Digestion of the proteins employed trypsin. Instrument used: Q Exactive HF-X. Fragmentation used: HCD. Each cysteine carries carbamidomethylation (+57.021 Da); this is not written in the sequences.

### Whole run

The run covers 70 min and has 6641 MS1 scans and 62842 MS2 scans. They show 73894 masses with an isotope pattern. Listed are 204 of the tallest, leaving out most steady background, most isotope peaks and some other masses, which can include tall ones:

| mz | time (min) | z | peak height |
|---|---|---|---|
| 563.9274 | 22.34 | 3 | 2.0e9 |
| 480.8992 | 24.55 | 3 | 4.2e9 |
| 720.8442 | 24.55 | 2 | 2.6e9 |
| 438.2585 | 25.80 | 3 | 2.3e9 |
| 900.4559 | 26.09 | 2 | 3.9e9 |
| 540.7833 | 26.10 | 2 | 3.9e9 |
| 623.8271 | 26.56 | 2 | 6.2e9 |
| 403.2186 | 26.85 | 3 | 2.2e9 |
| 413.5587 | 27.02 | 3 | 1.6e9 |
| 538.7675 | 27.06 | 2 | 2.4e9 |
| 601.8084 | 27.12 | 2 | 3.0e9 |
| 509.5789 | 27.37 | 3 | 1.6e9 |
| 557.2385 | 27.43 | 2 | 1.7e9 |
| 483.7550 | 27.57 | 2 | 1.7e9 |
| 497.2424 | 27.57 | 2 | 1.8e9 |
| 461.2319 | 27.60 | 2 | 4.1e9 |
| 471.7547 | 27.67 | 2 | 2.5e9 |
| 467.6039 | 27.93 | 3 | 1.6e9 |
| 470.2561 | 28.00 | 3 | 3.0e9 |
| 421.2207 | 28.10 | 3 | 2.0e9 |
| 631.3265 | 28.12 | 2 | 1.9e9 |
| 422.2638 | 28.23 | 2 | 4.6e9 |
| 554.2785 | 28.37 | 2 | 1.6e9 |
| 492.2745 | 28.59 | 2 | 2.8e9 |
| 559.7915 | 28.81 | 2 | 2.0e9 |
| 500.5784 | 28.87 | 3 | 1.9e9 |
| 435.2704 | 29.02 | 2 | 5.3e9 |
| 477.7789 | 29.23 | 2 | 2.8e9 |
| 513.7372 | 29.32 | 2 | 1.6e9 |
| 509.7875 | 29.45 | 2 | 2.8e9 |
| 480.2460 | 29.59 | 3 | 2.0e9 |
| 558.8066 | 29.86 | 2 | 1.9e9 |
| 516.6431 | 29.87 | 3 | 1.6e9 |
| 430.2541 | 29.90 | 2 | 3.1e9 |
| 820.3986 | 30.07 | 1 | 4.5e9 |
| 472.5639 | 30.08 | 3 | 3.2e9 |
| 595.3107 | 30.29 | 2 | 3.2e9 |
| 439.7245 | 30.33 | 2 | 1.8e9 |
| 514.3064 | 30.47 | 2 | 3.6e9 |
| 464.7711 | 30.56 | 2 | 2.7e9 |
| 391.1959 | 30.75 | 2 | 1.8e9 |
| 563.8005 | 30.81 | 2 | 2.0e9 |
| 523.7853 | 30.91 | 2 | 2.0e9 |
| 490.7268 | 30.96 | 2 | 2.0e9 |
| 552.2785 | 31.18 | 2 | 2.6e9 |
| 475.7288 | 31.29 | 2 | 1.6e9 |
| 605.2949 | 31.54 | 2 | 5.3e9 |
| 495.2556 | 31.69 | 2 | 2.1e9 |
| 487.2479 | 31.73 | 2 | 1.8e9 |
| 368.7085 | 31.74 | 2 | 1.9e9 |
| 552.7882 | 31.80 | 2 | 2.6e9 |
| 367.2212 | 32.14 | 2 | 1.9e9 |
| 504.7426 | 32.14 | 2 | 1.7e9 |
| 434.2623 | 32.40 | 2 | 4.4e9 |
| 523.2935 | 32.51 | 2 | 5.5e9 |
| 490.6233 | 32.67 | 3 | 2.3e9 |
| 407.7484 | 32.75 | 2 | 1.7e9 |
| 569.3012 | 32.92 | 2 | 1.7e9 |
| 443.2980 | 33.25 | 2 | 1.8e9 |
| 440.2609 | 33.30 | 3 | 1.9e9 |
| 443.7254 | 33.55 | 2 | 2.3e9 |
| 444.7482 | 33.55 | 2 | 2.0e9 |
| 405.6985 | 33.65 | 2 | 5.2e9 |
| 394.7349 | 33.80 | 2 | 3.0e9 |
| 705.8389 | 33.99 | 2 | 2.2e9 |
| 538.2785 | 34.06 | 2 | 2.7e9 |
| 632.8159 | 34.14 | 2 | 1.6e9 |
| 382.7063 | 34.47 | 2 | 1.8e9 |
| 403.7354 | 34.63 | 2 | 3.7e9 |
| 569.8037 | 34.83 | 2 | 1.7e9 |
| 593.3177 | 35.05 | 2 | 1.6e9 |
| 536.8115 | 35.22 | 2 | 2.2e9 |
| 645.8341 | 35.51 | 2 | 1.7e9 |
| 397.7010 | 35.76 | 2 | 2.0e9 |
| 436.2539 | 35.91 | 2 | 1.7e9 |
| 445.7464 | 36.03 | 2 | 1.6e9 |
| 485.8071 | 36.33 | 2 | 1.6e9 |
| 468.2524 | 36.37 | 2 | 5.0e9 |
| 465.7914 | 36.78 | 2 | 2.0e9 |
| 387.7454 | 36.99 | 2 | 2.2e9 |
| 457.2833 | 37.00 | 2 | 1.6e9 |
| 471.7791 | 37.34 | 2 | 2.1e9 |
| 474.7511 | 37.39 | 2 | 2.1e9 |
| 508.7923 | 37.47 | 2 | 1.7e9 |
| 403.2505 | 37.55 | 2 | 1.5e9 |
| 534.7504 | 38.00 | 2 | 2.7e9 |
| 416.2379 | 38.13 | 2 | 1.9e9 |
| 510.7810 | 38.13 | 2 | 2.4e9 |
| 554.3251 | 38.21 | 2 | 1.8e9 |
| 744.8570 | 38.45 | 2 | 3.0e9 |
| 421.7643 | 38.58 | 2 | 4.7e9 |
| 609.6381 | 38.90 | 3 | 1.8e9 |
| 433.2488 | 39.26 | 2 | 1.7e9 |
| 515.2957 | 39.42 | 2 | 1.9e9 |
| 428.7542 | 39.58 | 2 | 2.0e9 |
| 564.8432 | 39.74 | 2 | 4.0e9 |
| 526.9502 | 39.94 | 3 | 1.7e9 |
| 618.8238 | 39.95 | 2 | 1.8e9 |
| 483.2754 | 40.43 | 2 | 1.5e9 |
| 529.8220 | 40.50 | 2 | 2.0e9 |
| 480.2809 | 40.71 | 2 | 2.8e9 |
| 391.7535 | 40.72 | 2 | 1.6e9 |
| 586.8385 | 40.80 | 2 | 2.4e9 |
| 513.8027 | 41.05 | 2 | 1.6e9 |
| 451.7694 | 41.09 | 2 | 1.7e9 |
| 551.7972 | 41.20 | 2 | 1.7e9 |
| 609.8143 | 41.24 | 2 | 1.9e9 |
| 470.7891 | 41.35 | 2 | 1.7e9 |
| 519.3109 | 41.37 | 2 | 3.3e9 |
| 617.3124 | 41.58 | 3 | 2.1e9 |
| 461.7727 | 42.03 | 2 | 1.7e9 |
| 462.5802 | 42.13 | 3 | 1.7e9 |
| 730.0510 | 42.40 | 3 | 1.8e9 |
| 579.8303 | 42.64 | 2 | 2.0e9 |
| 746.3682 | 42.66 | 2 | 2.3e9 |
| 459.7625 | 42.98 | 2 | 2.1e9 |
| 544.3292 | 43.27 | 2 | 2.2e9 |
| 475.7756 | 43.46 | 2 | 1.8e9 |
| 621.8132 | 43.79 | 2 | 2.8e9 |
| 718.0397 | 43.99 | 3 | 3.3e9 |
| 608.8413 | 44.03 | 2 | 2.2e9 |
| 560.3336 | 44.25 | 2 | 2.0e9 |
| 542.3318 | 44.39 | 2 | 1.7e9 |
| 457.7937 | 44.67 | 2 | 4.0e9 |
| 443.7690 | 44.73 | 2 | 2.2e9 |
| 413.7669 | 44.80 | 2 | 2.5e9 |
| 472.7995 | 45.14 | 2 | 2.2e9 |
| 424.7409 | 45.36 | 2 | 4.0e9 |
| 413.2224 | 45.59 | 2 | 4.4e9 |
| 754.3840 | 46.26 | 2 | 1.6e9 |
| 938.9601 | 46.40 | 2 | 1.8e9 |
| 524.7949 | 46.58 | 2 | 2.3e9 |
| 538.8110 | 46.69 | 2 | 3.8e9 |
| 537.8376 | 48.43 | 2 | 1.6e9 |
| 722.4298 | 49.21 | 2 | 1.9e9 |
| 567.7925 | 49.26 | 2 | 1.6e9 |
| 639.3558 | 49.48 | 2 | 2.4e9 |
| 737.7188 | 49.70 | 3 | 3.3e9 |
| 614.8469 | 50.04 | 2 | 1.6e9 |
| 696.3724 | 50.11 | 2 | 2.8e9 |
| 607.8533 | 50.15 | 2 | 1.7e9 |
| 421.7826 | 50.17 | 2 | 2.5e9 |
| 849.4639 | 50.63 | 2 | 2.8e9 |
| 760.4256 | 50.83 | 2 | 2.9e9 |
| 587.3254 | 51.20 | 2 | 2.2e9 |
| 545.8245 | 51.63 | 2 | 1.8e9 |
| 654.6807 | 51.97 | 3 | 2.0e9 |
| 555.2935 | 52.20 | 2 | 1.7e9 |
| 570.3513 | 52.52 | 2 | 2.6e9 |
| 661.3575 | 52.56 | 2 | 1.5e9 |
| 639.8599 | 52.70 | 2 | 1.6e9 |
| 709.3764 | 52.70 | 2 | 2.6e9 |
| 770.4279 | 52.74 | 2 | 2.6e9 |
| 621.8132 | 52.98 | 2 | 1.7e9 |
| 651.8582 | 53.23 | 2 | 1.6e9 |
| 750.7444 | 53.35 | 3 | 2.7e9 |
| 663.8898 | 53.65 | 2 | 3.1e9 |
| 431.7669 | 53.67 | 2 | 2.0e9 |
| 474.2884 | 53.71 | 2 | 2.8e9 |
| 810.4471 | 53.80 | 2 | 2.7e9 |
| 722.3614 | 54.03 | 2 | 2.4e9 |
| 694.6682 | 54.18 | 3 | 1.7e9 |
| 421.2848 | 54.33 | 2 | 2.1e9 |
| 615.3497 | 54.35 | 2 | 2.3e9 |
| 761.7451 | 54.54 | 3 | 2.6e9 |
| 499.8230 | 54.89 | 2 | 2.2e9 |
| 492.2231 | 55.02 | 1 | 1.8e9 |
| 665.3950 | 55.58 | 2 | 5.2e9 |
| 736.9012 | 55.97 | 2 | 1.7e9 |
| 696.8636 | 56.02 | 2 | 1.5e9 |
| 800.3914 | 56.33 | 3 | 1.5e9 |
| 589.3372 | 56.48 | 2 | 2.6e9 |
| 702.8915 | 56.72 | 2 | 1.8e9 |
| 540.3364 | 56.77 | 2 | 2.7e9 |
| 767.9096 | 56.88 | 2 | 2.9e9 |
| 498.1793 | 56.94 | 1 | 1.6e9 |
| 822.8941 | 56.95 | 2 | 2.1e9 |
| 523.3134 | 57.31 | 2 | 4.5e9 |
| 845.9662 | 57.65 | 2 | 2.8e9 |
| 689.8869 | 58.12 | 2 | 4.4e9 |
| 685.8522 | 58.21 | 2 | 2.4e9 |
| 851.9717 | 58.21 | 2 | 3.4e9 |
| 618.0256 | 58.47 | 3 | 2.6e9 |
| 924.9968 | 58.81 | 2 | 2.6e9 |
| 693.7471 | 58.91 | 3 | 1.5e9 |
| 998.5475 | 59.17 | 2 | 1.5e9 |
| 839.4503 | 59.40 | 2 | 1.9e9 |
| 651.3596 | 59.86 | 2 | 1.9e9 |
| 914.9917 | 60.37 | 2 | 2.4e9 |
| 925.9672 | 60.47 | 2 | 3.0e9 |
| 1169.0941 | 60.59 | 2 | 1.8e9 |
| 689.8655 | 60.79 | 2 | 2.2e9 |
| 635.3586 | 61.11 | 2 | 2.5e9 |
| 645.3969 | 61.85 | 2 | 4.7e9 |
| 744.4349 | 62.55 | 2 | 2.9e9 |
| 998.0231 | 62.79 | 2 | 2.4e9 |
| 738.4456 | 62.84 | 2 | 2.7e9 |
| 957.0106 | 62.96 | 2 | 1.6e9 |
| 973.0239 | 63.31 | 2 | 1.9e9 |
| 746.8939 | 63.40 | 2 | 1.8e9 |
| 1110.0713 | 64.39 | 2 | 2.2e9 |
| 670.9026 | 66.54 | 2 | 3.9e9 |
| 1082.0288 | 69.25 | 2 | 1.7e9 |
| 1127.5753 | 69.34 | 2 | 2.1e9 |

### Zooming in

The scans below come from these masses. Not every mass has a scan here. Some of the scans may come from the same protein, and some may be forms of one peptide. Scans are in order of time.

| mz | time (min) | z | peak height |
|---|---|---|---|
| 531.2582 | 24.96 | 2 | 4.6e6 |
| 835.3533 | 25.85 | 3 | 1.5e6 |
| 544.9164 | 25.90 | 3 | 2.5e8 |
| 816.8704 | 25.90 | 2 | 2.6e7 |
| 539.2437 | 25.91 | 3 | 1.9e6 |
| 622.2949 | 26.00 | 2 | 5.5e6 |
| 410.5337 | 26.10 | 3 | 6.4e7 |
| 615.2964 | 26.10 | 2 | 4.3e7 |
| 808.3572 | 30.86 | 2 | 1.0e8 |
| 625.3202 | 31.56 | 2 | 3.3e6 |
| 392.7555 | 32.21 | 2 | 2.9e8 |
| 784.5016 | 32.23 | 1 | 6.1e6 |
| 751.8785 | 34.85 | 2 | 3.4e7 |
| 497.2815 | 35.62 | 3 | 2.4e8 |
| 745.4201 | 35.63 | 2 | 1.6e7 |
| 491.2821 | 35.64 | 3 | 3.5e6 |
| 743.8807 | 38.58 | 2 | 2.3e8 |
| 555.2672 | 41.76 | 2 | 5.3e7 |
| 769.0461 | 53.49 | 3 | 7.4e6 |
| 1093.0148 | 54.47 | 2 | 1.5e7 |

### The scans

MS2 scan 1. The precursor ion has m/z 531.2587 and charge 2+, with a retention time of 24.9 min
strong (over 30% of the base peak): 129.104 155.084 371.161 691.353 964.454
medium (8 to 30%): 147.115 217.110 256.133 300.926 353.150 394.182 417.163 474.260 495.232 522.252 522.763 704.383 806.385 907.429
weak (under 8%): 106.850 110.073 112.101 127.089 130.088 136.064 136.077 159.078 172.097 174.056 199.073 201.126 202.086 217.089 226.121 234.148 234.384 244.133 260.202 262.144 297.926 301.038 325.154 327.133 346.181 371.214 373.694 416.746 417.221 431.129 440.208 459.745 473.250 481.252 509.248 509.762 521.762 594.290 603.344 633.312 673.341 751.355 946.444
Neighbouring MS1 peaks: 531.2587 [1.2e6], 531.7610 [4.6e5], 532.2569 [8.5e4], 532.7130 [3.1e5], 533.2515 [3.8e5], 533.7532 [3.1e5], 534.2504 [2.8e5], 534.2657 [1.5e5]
Fragment matches:
y(1): 147.115
y(2): 234.148
y(3): 394.182
y(4): 495.232
y(6): 691.353
y(6)²⁺: 346.181
y(7): 806.385
y(8): 907.429
y(9): 964.454
b(2): 155.084
b(3): 256.133
b(4): 371.161
y(1)-H2O: 129.104
y(1)-NH3: 130.088
y(6)-H2O: 673.341
y(9)-H2O: 946.444
b(4)-H2O: 353.150
a(2): 127.089
precursor-H2O²⁺: 522.252
internal GT: 159.078
internal VT: 201.126
Peptide candidates: {"PGTDPVTCSK": "high, 99%"}

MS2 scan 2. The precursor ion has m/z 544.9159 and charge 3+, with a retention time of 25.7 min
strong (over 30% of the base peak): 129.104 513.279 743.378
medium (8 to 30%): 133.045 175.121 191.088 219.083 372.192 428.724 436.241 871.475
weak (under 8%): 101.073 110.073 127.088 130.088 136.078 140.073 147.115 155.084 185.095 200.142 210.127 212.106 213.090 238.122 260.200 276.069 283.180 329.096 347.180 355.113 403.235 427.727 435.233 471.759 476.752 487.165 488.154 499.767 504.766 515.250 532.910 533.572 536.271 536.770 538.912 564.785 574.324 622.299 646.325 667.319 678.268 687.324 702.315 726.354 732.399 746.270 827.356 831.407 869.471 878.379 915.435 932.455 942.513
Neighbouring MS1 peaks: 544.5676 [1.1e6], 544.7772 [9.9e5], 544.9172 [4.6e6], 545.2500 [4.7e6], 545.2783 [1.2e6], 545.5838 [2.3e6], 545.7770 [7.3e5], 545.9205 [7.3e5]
Fragment matches:
y(1): 147.115
y(2): 260.200
y(5): 574.324
y(7): 732.399
y(8)²⁺: 435.233
y(9)²⁺: 515.250
y(10)²⁺: 564.785
y(11)²⁺: 622.299
y(12)²⁺: 702.315
y(1)-H2O: 129.104
y(1)-NH3: 130.088
b(2)-H2O: 212.106
b(2)-NH3: 213.090
b(4)-H2O: 487.165
b(4)-NH3: 488.154
b(6)-H2O: 746.270
b(12)-H2O²⁺: 678.268
a(1): 101.073
precursor-H2O³⁺: 538.912
H immonium: 110.073
C(cam) immonium: 133.045
Peptide candidates: {"QTCDVCHGTGQEIK": "high, 99%"}

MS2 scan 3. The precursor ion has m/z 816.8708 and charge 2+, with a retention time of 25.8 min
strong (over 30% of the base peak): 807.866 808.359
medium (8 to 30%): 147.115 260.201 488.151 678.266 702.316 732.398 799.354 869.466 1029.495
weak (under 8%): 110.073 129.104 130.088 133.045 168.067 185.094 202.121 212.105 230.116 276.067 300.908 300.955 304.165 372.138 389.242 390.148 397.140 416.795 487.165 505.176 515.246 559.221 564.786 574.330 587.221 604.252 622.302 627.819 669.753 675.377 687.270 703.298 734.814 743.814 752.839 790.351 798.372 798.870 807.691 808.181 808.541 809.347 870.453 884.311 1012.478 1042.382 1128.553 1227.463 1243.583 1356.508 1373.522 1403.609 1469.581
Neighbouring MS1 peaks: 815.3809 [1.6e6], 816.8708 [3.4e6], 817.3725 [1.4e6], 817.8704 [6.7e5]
The same neutral mass as scan 2, in a different charge state and at about the same time. Shared peaks include scan 2's y(1), y(2), y(5), y(7), y(9)²⁺, y(10)²⁺, y(11)²⁺ and y(12)²⁺.
Fragment matches:
y(1): 147.115
y(2): 260.201
y(3): 389.242
y(5): 574.330
y(6): 675.377
y(7): 732.398
y(8): 869.466
y(9): 1029.495
y(9)²⁺: 515.246
y(10): 1128.553
y(10)²⁺: 564.786
y(11): 1243.583
y(11)²⁺: 622.302
y(12): 1403.609
y(12)²⁺: 702.316
y(13)²⁺: 752.839
b(2): 230.116
b(3): 390.148
b(4): 505.176
b(5): 604.252
b(12): 1373.522
b(12)²⁺: 687.270
b(13)²⁺: 743.814
y(1)-H2O: 129.104
y(1)-NH3: 130.088
y(9)-NH3: 1012.478
b(2)-H2O: 212.105
b(3)-H2O: 372.138
b(4)-H2O: 487.165
b(4)-NH3: 488.151
b(5)-NH3: 587.221
b(7)-NH3: 884.311
b(9)-NH3: 1042.382
b(11)-NH3: 1227.463
b(12)-NH3: 1356.508
b(12)-H2O²⁺: 678.266
b(13)-NH3: 1469.581
b(13)-H2O²⁺: 734.814
a(2): 202.121
precursor-H2O²⁺: 807.866
precursor-NH3²⁺: 808.359
internal CD: 276.067
H immonium: 110.073
C(cam) immonium: 133.045
Peptide candidates: {"QTCDVCHGTGQEIK": "high, 99%"}

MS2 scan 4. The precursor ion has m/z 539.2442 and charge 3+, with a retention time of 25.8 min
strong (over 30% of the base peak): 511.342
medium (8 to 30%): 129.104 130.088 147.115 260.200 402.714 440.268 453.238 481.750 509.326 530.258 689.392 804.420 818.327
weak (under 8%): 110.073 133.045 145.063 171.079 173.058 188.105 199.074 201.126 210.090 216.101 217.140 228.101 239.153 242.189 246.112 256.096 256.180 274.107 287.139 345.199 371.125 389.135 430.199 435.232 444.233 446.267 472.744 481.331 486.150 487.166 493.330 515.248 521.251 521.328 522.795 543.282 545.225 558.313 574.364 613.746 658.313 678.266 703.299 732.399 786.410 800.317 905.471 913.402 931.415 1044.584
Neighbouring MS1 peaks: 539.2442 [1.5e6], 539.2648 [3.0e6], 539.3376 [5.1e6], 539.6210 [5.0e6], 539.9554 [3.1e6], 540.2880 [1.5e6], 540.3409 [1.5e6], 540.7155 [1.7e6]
Compared with scan 2, the neutral mass is about 17.02 Da lighter. The peaks in common include scan 2's y(1), y(2), y(7), y(8)²⁺ and y(9)²⁺.
Fragment matches:
y(1): 147.115
y(2): 260.200
y(7): 732.399
y(8)²⁺: 435.232
y(9)²⁺: 515.248
y(1)-H2O: 129.104
y(1)-NH3: 130.088
y(2)-H2O: 242.189
H immonium: 110.073
C(cam) immonium: 133.045
Peptide candidates: {"[-17.0265]-QTCDVCHGTGQEIK": "fairly high, 90%"}

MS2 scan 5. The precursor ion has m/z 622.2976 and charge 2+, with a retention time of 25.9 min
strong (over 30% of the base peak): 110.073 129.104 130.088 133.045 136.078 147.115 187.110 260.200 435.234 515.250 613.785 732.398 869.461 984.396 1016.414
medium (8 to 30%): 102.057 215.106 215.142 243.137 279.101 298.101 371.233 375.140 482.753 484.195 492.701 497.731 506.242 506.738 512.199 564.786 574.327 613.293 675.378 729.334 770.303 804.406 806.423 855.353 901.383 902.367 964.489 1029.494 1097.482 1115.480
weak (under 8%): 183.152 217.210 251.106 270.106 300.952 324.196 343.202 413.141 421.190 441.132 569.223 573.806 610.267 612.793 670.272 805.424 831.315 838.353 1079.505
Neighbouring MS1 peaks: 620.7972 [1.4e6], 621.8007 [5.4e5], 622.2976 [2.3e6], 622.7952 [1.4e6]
Against scan 2, this peptide measures about 389.15 Da lighter. Recurring here: scan 2's y(1), y(2), y(5), y(7), y(8)²⁺, y(9)²⁺ and y(10)²⁺.
Fragment matches:
y(1): 147.115
y(2): 260.200
y(5): 574.327
y(6): 675.378
y(7): 732.398
y(8): 869.461
y(8)²⁺: 435.234
y(9): 1029.494
y(9)²⁺: 515.250
y(10)²⁺: 564.786
b(2): 215.106
b(3): 375.140
b(4): 512.199
b(5): 569.223
b(6): 670.272
b(8): 855.353
b(9): 984.396
b(9)²⁺: 492.701
b(10): 1097.482
y(1)-H2O: 129.104
y(1)-NH3: 130.088
y(3)-H2O: 371.233
y(9)-H2O²⁺: 506.242
y(9)-NH3²⁺: 506.738
a(2): 187.110
precursor-H2O²⁺: 613.293
precursor-NH3²⁺: 613.785
internal EI-CO: 215.142
internal EI: 243.137
internal CH-CO: 270.106
internal CH: 298.101
E immonium: 102.057
H immonium: 110.073
C(cam) immonium: 133.045
Peptide candidates: {"DVCHGTGQEIK": "high, 99%"}

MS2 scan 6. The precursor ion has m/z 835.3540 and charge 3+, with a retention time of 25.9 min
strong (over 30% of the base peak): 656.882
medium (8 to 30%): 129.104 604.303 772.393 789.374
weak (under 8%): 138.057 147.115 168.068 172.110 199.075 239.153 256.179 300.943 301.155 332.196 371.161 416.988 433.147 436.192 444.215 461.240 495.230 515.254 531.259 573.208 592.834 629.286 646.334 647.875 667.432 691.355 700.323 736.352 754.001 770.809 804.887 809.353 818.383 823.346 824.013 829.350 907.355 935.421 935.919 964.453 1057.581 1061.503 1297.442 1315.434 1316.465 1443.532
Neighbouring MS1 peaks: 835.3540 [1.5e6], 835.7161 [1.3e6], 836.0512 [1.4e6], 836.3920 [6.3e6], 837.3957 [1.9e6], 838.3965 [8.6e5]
Fragment matches:
y(1): 147.115
y(4): 495.230
y(6): 691.355
y(9): 964.453
y(10): 1061.503
y(10)²⁺: 531.259
y(15)²⁺: 736.352
y(16)²⁺: 804.887
y(18)²⁺: 935.421
y(21)³⁺: 754.001
b(12): 1315.434
b(13): 1443.532
b(14)²⁺: 770.809
b(17)²⁺: 907.355
y(1)-H2O: 129.104
b(12)-H2O: 1297.442
precursor-H2O³⁺: 829.350
y(18)²⁺+i: 935.919
Peptide candidates: {"EDTCETCHGN[-17.0265]GAKPGTDPVTCSK": "very low, 35%"}

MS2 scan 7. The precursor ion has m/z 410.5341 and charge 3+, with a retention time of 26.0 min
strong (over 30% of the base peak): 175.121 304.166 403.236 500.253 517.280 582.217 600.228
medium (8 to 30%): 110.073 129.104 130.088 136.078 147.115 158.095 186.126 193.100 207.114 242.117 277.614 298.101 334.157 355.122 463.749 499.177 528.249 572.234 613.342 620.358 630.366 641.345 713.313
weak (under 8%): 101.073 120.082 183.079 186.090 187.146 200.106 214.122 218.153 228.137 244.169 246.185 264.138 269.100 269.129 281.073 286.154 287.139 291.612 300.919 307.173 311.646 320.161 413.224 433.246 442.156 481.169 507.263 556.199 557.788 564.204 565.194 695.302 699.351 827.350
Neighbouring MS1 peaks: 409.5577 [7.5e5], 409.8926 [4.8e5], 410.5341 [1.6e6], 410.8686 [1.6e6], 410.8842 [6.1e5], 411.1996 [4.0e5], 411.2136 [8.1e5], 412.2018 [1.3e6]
Fragment matches:
y(1): 175.121
y(2): 304.166
y(3): 403.236
y(4): 517.280
y(5): 630.366
b(2): 298.101
b(3): 355.122
b(4): 442.156
b(5): 499.177
b(6): 600.228
b(7): 713.313
y(1)-NH3: 158.095
y(2)-H2O: 286.154
y(2)-NH3: 287.139
y(4)-NH3: 500.253
y(5)-NH3: 613.342
y(5)-NH3²⁺: 307.173
b(5)-H2O: 481.169
b(6)-H2O: 582.217
b(6)-H2O²⁺: 291.612
b(7)-H2O: 695.302
a(6): 572.234
internal NV-CO: 186.126
internal NV: 214.122
internal LN: 228.137
H immonium: 110.073
Peptide candidates: {"CHGSGTLNVER": "high, 99%"}

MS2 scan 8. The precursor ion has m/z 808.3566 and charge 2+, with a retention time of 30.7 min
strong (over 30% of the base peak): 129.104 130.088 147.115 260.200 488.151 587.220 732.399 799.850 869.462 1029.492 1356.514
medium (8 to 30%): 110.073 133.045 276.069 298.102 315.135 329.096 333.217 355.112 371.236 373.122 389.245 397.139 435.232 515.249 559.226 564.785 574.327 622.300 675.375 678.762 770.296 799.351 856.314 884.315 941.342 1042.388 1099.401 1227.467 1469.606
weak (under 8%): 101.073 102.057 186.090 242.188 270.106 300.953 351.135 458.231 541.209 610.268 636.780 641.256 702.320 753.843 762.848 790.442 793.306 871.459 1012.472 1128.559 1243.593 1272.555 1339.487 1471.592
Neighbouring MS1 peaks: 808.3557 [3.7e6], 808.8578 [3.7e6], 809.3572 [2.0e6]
The same neutral mass as scan 4, in a different charge state, but 5 min later. Shared peaks include scan 4's y(1), y(2), y(7), y(8)²⁺ and y(9)²⁺.
Fragment matches:
y(1): 147.115
y(2): 260.200
y(3): 389.245
y(5): 574.327
y(6): 675.375
y(7): 732.399
y(8): 869.462
y(8)²⁺: 435.232
y(9): 1029.492
y(9)²⁺: 515.249
y(10): 1128.559
y(10)²⁺: 564.785
y(11): 1243.593
y(11)²⁺: 622.300
y(12)²⁺: 702.320
b(3): 373.122
b(4): 488.151
b(5): 587.220
b(7): 884.315
b(8): 941.342
b(9): 1042.388
b(10): 1099.401
b(11): 1227.467
b(12): 1356.514
b(12)²⁺: 678.762
b(13): 1469.606
y(1)-H2O: 129.104
y(1)-NH3: 130.088
y(2)-H2O: 242.188
y(3)-H2O: 371.236
y(9)-NH3: 1012.472
b(3)-H2O: 355.112
b(12)-NH3: 1339.487
a(5): 559.226
a(7): 856.314
precursor-H2O²⁺: 799.351
precursor-NH3²⁺: 799.850
internal GQ: 186.090
internal CH-CO: 270.106
internal CD: 276.069
internal CH: 298.102
internal GQE: 315.135
Q immonium: 101.073
E immonium: 102.057
H immonium: 110.073
C(cam) immonium: 133.045
Peptide candidates: {"[-17.0265]-QTCDVCHGTGQEIK": "high, 99%"}

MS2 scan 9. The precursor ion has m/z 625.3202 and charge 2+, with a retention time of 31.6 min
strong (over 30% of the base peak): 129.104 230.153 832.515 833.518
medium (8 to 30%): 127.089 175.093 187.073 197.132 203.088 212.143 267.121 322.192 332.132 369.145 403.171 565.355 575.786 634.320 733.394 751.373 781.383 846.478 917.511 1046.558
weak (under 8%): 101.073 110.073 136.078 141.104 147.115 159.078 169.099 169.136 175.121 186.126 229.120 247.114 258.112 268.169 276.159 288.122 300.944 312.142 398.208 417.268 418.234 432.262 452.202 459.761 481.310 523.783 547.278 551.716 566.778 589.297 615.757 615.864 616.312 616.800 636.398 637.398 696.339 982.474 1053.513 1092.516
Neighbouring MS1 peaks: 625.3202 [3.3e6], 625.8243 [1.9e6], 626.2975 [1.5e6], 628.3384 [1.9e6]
Fragment matches:
y(1): 175.121
y(2): 322.192
y(6): 696.339
y(9): 982.474
y(10): 1053.513
y(11)²⁺: 575.786
b(2): 197.132
b(3): 268.169
y(11)-H2O²⁺: 566.778
a(2): 169.136
precursor-H2O²⁺: 616.312
precursor-NH3²⁺: 616.800
Q immonium: 101.073
Peptide candidates: {"VPAGTQTGTN[+0.9840]FR": "medium, 70%"}

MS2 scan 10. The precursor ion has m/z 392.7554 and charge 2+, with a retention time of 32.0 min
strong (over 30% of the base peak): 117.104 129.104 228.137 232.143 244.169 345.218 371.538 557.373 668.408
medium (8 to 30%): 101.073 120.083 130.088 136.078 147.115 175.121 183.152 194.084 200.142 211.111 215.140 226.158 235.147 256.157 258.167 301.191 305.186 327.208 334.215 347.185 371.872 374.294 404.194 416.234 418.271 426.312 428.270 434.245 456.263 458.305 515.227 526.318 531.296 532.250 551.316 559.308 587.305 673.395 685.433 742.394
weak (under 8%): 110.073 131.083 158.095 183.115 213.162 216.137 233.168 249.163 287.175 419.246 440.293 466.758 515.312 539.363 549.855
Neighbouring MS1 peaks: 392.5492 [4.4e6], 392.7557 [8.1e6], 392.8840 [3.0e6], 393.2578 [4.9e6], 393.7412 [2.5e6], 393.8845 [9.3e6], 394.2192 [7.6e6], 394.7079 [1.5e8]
Fragment matches:
y(1): 147.115
y(2): 244.169
y(3): 345.218
y(4): 458.305
y(5): 557.373
y(6): 685.433
b(2): 228.137
b(3): 327.208
b(4): 440.293
y(1)-H2O: 129.104
y(1)-NH3: 130.088
y(2)-H2O: 226.158
y(5)-H2O: 539.363
y(6)-NH3: 668.408
y(6)-H2O²⁺: 334.215
b(2)-NH3: 211.111
a(2): 200.142
internal VI: 213.162
internal IT: 215.140
Q immonium: 101.073
Peptide candidates: {"VQVITPK": "high, 99%"}

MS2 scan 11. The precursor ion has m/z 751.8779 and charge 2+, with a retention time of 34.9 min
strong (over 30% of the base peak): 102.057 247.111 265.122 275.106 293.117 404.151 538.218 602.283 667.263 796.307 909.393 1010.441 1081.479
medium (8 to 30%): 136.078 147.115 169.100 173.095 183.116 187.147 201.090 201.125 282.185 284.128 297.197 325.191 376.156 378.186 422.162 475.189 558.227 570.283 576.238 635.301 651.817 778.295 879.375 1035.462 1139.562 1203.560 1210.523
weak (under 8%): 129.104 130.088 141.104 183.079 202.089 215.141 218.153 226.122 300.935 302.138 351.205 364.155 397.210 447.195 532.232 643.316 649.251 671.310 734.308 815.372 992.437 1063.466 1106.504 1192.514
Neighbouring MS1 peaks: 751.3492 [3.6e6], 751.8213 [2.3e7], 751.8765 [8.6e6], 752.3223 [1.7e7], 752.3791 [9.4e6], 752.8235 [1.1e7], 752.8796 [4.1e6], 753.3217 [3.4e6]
Fragment matches:
y(5): 635.301
y(7): 879.375
y(9): 1035.462
y(10): 1106.504
y(11): 1203.560
y(11)²⁺: 602.283
y(12)²⁺: 651.817
b(2): 201.125
y(7)-CH4SO: 815.372
y(11)-CH4SO: 1139.562
y(11)-CH4SO²⁺: 570.283
b(2)-H2O: 183.116
b(3)-H2O: 282.185
E immonium: 102.057
Peptide candidates: {"VTVPAGVEDGQQM[+15.9949]R": "fairly high, 90%"}
Likely interfering peptide: EYEATLEECCAK (2+, m/z 751.82): y(1) 147.115, y(2) 218.153, b(2) 293.117, y(3) 378.186, b(3) 422.162, y(4) 538.218, y(5) 667.263, y(6) 796.307, y(7) 909.393, y(8) 1010.441, y(9) 1081.479, y(10) 1210.523

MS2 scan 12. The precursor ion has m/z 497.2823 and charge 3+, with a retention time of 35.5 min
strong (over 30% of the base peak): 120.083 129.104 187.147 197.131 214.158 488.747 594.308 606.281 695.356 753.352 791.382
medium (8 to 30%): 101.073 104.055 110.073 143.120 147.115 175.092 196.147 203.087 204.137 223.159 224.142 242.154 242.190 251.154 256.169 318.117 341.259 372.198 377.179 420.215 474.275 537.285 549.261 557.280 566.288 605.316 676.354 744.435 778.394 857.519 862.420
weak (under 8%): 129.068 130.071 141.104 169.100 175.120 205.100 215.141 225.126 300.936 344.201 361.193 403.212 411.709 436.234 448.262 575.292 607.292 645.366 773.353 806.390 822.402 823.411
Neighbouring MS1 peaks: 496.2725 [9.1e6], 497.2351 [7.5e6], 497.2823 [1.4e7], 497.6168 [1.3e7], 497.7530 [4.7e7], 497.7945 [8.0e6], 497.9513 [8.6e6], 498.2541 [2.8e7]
Fragment matches:
y(1): 175.120
y(3): 436.234
y(4): 537.285
y(5): 594.308
y(6): 695.356
y(7): 823.411
y(11)²⁺: 575.292
b(2): 242.190
b(3): 341.259
y(7)-NH3: 806.390
y(7)-H2O²⁺: 403.212
y(11)-H2O²⁺: 566.288
Q immonium: 101.073
F immonium: 120.083
Peptide candidates: {"LKVPAGTQTGTNFR": "high, 99%"}
Likely interfering peptide: MADAMIEGR (2+, m/z 497.23): b(2) 203.087, b(3) 318.117, y(4) 474.275, y(5) 605.316, y(6) 676.354, y(7) 791.382, y(8) 862.420

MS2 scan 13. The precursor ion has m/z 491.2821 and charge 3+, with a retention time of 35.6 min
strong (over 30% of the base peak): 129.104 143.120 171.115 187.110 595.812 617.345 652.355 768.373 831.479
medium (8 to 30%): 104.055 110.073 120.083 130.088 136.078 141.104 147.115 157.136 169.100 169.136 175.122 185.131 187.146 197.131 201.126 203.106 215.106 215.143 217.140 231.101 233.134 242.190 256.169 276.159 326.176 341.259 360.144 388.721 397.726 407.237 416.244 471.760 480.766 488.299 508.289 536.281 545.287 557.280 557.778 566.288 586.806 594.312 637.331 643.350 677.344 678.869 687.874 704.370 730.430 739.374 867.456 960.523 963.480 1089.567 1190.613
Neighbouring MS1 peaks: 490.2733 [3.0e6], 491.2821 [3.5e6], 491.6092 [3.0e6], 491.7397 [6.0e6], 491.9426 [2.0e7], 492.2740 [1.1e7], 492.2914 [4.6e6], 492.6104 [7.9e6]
Fragment matches:
y(1): 175.122
y(5): 594.312
y(6): 677.344
y(9): 963.480
y(11)²⁺: 566.288
b(2): 242.190
b(3): 341.259
y(11)-H2O²⁺: 557.280
y(11)-NH3²⁺: 557.778
F immonium: 120.083
Peptide candidates: {"LKVPAGTQT[-18.0106]GTNFR": "very low, 30%", "LKVPAGT[-18.0106]QTGTNFR": "very low, 5%"}
Localization is not certain.

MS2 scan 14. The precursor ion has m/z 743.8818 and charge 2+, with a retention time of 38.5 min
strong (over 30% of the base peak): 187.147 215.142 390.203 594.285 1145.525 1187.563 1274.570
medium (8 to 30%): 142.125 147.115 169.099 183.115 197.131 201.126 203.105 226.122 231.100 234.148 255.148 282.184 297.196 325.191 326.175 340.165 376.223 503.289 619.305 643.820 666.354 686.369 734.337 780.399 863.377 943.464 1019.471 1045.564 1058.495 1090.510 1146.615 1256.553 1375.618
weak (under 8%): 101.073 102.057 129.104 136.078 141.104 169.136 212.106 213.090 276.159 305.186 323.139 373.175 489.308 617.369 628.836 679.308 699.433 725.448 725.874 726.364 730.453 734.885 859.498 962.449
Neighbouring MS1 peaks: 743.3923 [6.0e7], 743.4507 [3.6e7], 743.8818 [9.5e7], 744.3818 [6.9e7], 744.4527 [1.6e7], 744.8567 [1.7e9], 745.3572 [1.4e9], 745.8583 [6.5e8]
Relative to scan 11, the neutral mass is about 15.99 Da lighter. Recurring here: scan 11's b(2). Moved by the same mass: that scan's y(5) to 619.305, y(7) to 863.377, y(9) to 1019.471, y(10) to 1090.510, y(11) to 1187.563.
Fragment matches:
y(5): 619.305
y(6): 734.337
y(7): 863.377
y(8): 962.449
y(9): 1019.471
y(10): 1090.510
y(11): 1187.563
y(11)²⁺: 594.285
y(12)²⁺: 643.820
b(2): 201.126
b(2)-H2O: 183.115
b(3)-H2O: 282.184
internal PAG: 226.122
internal VPAG: 325.191
Q immonium: 101.073
E immonium: 102.057
Peptide candidates: {"VTVPAGVEDGQQMR": "high, 99%"}
Likely interfering peptide: ITESDYNYINEK (2+, m/z 744.86): y(1) 147.115, b(2) 215.142, y(2) 276.159, y(3) 390.203, y(4) 503.289, y(5) 666.354, y(6) 780.399, y(7) 943.464, y(8) 1058.495, y(9) 1145.525, y(10) 1274.570, y(11) 1375.618

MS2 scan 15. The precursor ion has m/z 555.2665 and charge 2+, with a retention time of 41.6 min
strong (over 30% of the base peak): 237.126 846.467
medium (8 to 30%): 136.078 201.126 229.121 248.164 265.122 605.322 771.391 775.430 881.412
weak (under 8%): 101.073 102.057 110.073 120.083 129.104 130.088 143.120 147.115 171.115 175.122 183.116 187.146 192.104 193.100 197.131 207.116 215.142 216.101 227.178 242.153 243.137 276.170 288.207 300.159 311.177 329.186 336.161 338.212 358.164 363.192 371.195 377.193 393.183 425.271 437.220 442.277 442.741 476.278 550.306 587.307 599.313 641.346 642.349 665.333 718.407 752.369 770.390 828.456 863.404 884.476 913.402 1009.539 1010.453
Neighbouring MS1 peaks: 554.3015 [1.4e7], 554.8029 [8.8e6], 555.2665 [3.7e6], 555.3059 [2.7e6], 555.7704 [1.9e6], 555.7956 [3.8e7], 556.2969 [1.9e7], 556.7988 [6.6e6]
Fragment matches:
y(1): 175.122
y(3): 437.220
y(4): 550.306
y(5): 665.333
y(6): 752.369
y(7): 881.412
y(8): 1010.453
b(2): 229.121
b(3): 358.164
y(7)-H2O: 863.404
a(2): 201.126
E immonium: 102.057
F immonium: 120.083
Peptide candidates: {"VEESDLFDR": "fairly high, 90%"}

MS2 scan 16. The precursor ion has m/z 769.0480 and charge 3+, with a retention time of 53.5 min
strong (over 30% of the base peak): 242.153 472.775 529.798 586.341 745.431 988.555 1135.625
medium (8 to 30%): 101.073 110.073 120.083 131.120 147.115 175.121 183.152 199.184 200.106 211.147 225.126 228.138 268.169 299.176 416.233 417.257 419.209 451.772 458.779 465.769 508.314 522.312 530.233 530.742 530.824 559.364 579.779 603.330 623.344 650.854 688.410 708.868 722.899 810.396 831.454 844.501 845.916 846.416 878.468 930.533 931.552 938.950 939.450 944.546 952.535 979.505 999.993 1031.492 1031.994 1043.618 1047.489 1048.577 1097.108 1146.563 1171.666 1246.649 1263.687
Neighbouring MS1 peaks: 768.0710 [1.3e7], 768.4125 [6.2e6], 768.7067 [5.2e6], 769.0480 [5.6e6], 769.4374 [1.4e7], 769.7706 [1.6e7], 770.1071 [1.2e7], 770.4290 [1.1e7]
Fragment matches:
y(1): 175.121
y(8): 952.535
y(12)²⁺: 650.854
y(15)²⁺: 810.396
y(16)²⁺: 845.916
y(18)²⁺: 938.950
y(20)²⁺: 1031.492
b(2): 242.153
b(3): 299.176
b(2)-NH3: 225.126
Q immonium: 101.073
H immonium: 110.073
F immonium: 120.083
y(16)²⁺+i: 846.416
y(18)²⁺+i: 939.450
y(20)²⁺+i: 1031.994
Peptide candidates: {"LQGQGEAGM[+15.9949]N[+0.9840]GGPHGDLFVVFR as its M+2 isotope": "medium, 65%"}

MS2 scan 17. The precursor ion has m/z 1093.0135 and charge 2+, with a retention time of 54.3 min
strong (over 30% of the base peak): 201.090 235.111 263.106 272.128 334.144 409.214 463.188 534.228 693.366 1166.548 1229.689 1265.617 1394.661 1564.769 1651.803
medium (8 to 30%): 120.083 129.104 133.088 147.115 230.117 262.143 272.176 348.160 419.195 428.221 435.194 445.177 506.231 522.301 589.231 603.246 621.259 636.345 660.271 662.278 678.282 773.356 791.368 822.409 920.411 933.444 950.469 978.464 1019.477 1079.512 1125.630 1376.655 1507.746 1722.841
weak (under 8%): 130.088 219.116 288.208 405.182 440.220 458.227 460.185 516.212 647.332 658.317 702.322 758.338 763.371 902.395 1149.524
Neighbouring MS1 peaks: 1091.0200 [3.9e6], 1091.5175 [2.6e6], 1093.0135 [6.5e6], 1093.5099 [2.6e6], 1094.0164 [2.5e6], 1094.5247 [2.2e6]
Fragment matches:
y(1): 147.115
y(2): 262.143
y(3): 409.214
y(4): 522.301
y(5): 636.345
y(6): 693.366
y(7): 822.409
y(8): 950.469
y(9): 1079.512
y(10): 1166.548
y(11): 1265.617
y(12): 1394.661
y(13): 1507.746
y(14): 1564.769
y(15): 1651.803
y(16): 1722.841
b(2): 263.106
b(3): 334.144
b(4): 463.188
b(5): 534.228
b(6): 621.259
b(7): 678.282
b(8): 791.368
b(9): 920.411
b(10): 1019.477
y(1)-H2O: 129.104
y(1)-NH3: 130.088
y(8)-NH3: 933.444
y(10)-NH3: 1149.524
y(12)-H2O: 1376.655
b(4)-H2O: 445.177
b(5)-H2O: 516.212
b(6)-H2O: 603.246
b(7)-H2O: 660.271
b(8)-H2O: 773.356
b(9)-H2O: 902.395
a(2): 235.111
a(4): 435.194
a(5): 506.231
a(8): 763.371
internal AE: 201.090
internal FA: 219.116
internal AEA: 272.128
internal FAE: 348.160
internal FAEA: 419.195
F immonium: 120.083
Peptide candidates: {"DFAEASGIEVSEQEGNIFDK": "high, 99%"}

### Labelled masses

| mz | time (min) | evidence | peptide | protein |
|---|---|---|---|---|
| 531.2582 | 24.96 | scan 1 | PGTDPVTCSK | dnaJ |
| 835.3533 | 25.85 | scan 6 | EDTCETCHGN[-17.0265]GAKPGTDPVTCSK (only a guess) | dnaJ, if the peptide is right |
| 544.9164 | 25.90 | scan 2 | QTCDVCHGTGQEIK | dnaJ |
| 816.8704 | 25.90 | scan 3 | QTCDVCHGTGQEIK | dnaJ |
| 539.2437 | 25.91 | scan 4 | [-17.0265]-QTCDVCHGTGQEIK | dnaJ |
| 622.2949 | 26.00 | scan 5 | DVCHGTGQEIK | dnaJ |
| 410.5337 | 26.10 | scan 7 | CHGSGTLNVER | dnaJ |
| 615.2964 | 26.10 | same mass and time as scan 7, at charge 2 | CHGSGTLNVER | dnaJ |
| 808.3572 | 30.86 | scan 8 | [-17.0265]-QTCDVCHGTGQEIK | dnaJ |
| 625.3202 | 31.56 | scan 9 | VPAGTQTGTN[+0.9840]FR (uncertain) | dnaJ, if the peptide is right |
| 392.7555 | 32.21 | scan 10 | VQVITPK | dnaJ |
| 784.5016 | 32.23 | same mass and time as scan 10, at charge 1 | VQVITPK | dnaJ |
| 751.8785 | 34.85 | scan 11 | VTVPAGVEDGQQM[+15.9949]R | dnaJ |
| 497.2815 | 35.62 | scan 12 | LKVPAGTQTGTNFR | dnaJ |
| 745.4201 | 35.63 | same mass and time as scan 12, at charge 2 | LKVPAGTQTGTNFR | dnaJ |
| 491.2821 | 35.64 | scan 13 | LKVPAGTQT[-18.0106]GTNFR (only a guess) | dnaJ, if the peptide is right |
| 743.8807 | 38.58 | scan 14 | VTVPAGVEDGQQMR | dnaJ |
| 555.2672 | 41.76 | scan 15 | VEESDLFDR | dnaJ |
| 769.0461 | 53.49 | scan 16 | LQGQGEAGM[+15.9949]N[+0.9840]GGPHGDLFVVFR as its M+2 isotope (uncertain) | dnaJ, if the peptide is right |
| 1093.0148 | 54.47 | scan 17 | DFAEASGIEVSEQEGNIFDK | dnaJ |

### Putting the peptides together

- Scans 1, 2, 3, 4, 5, 7, 8, 10, 11, 12, 14, 15 and 17: 9 peptides of Chaperone protein DnaJ (dnaJ, A0AAW9K179). These scans cover residues 164-184, 195-208, 228-241, 264-272, 305-318, 339-345 and 357-376 of its 390 residues. Scans 6, 9, 13 and 16 may belong here too.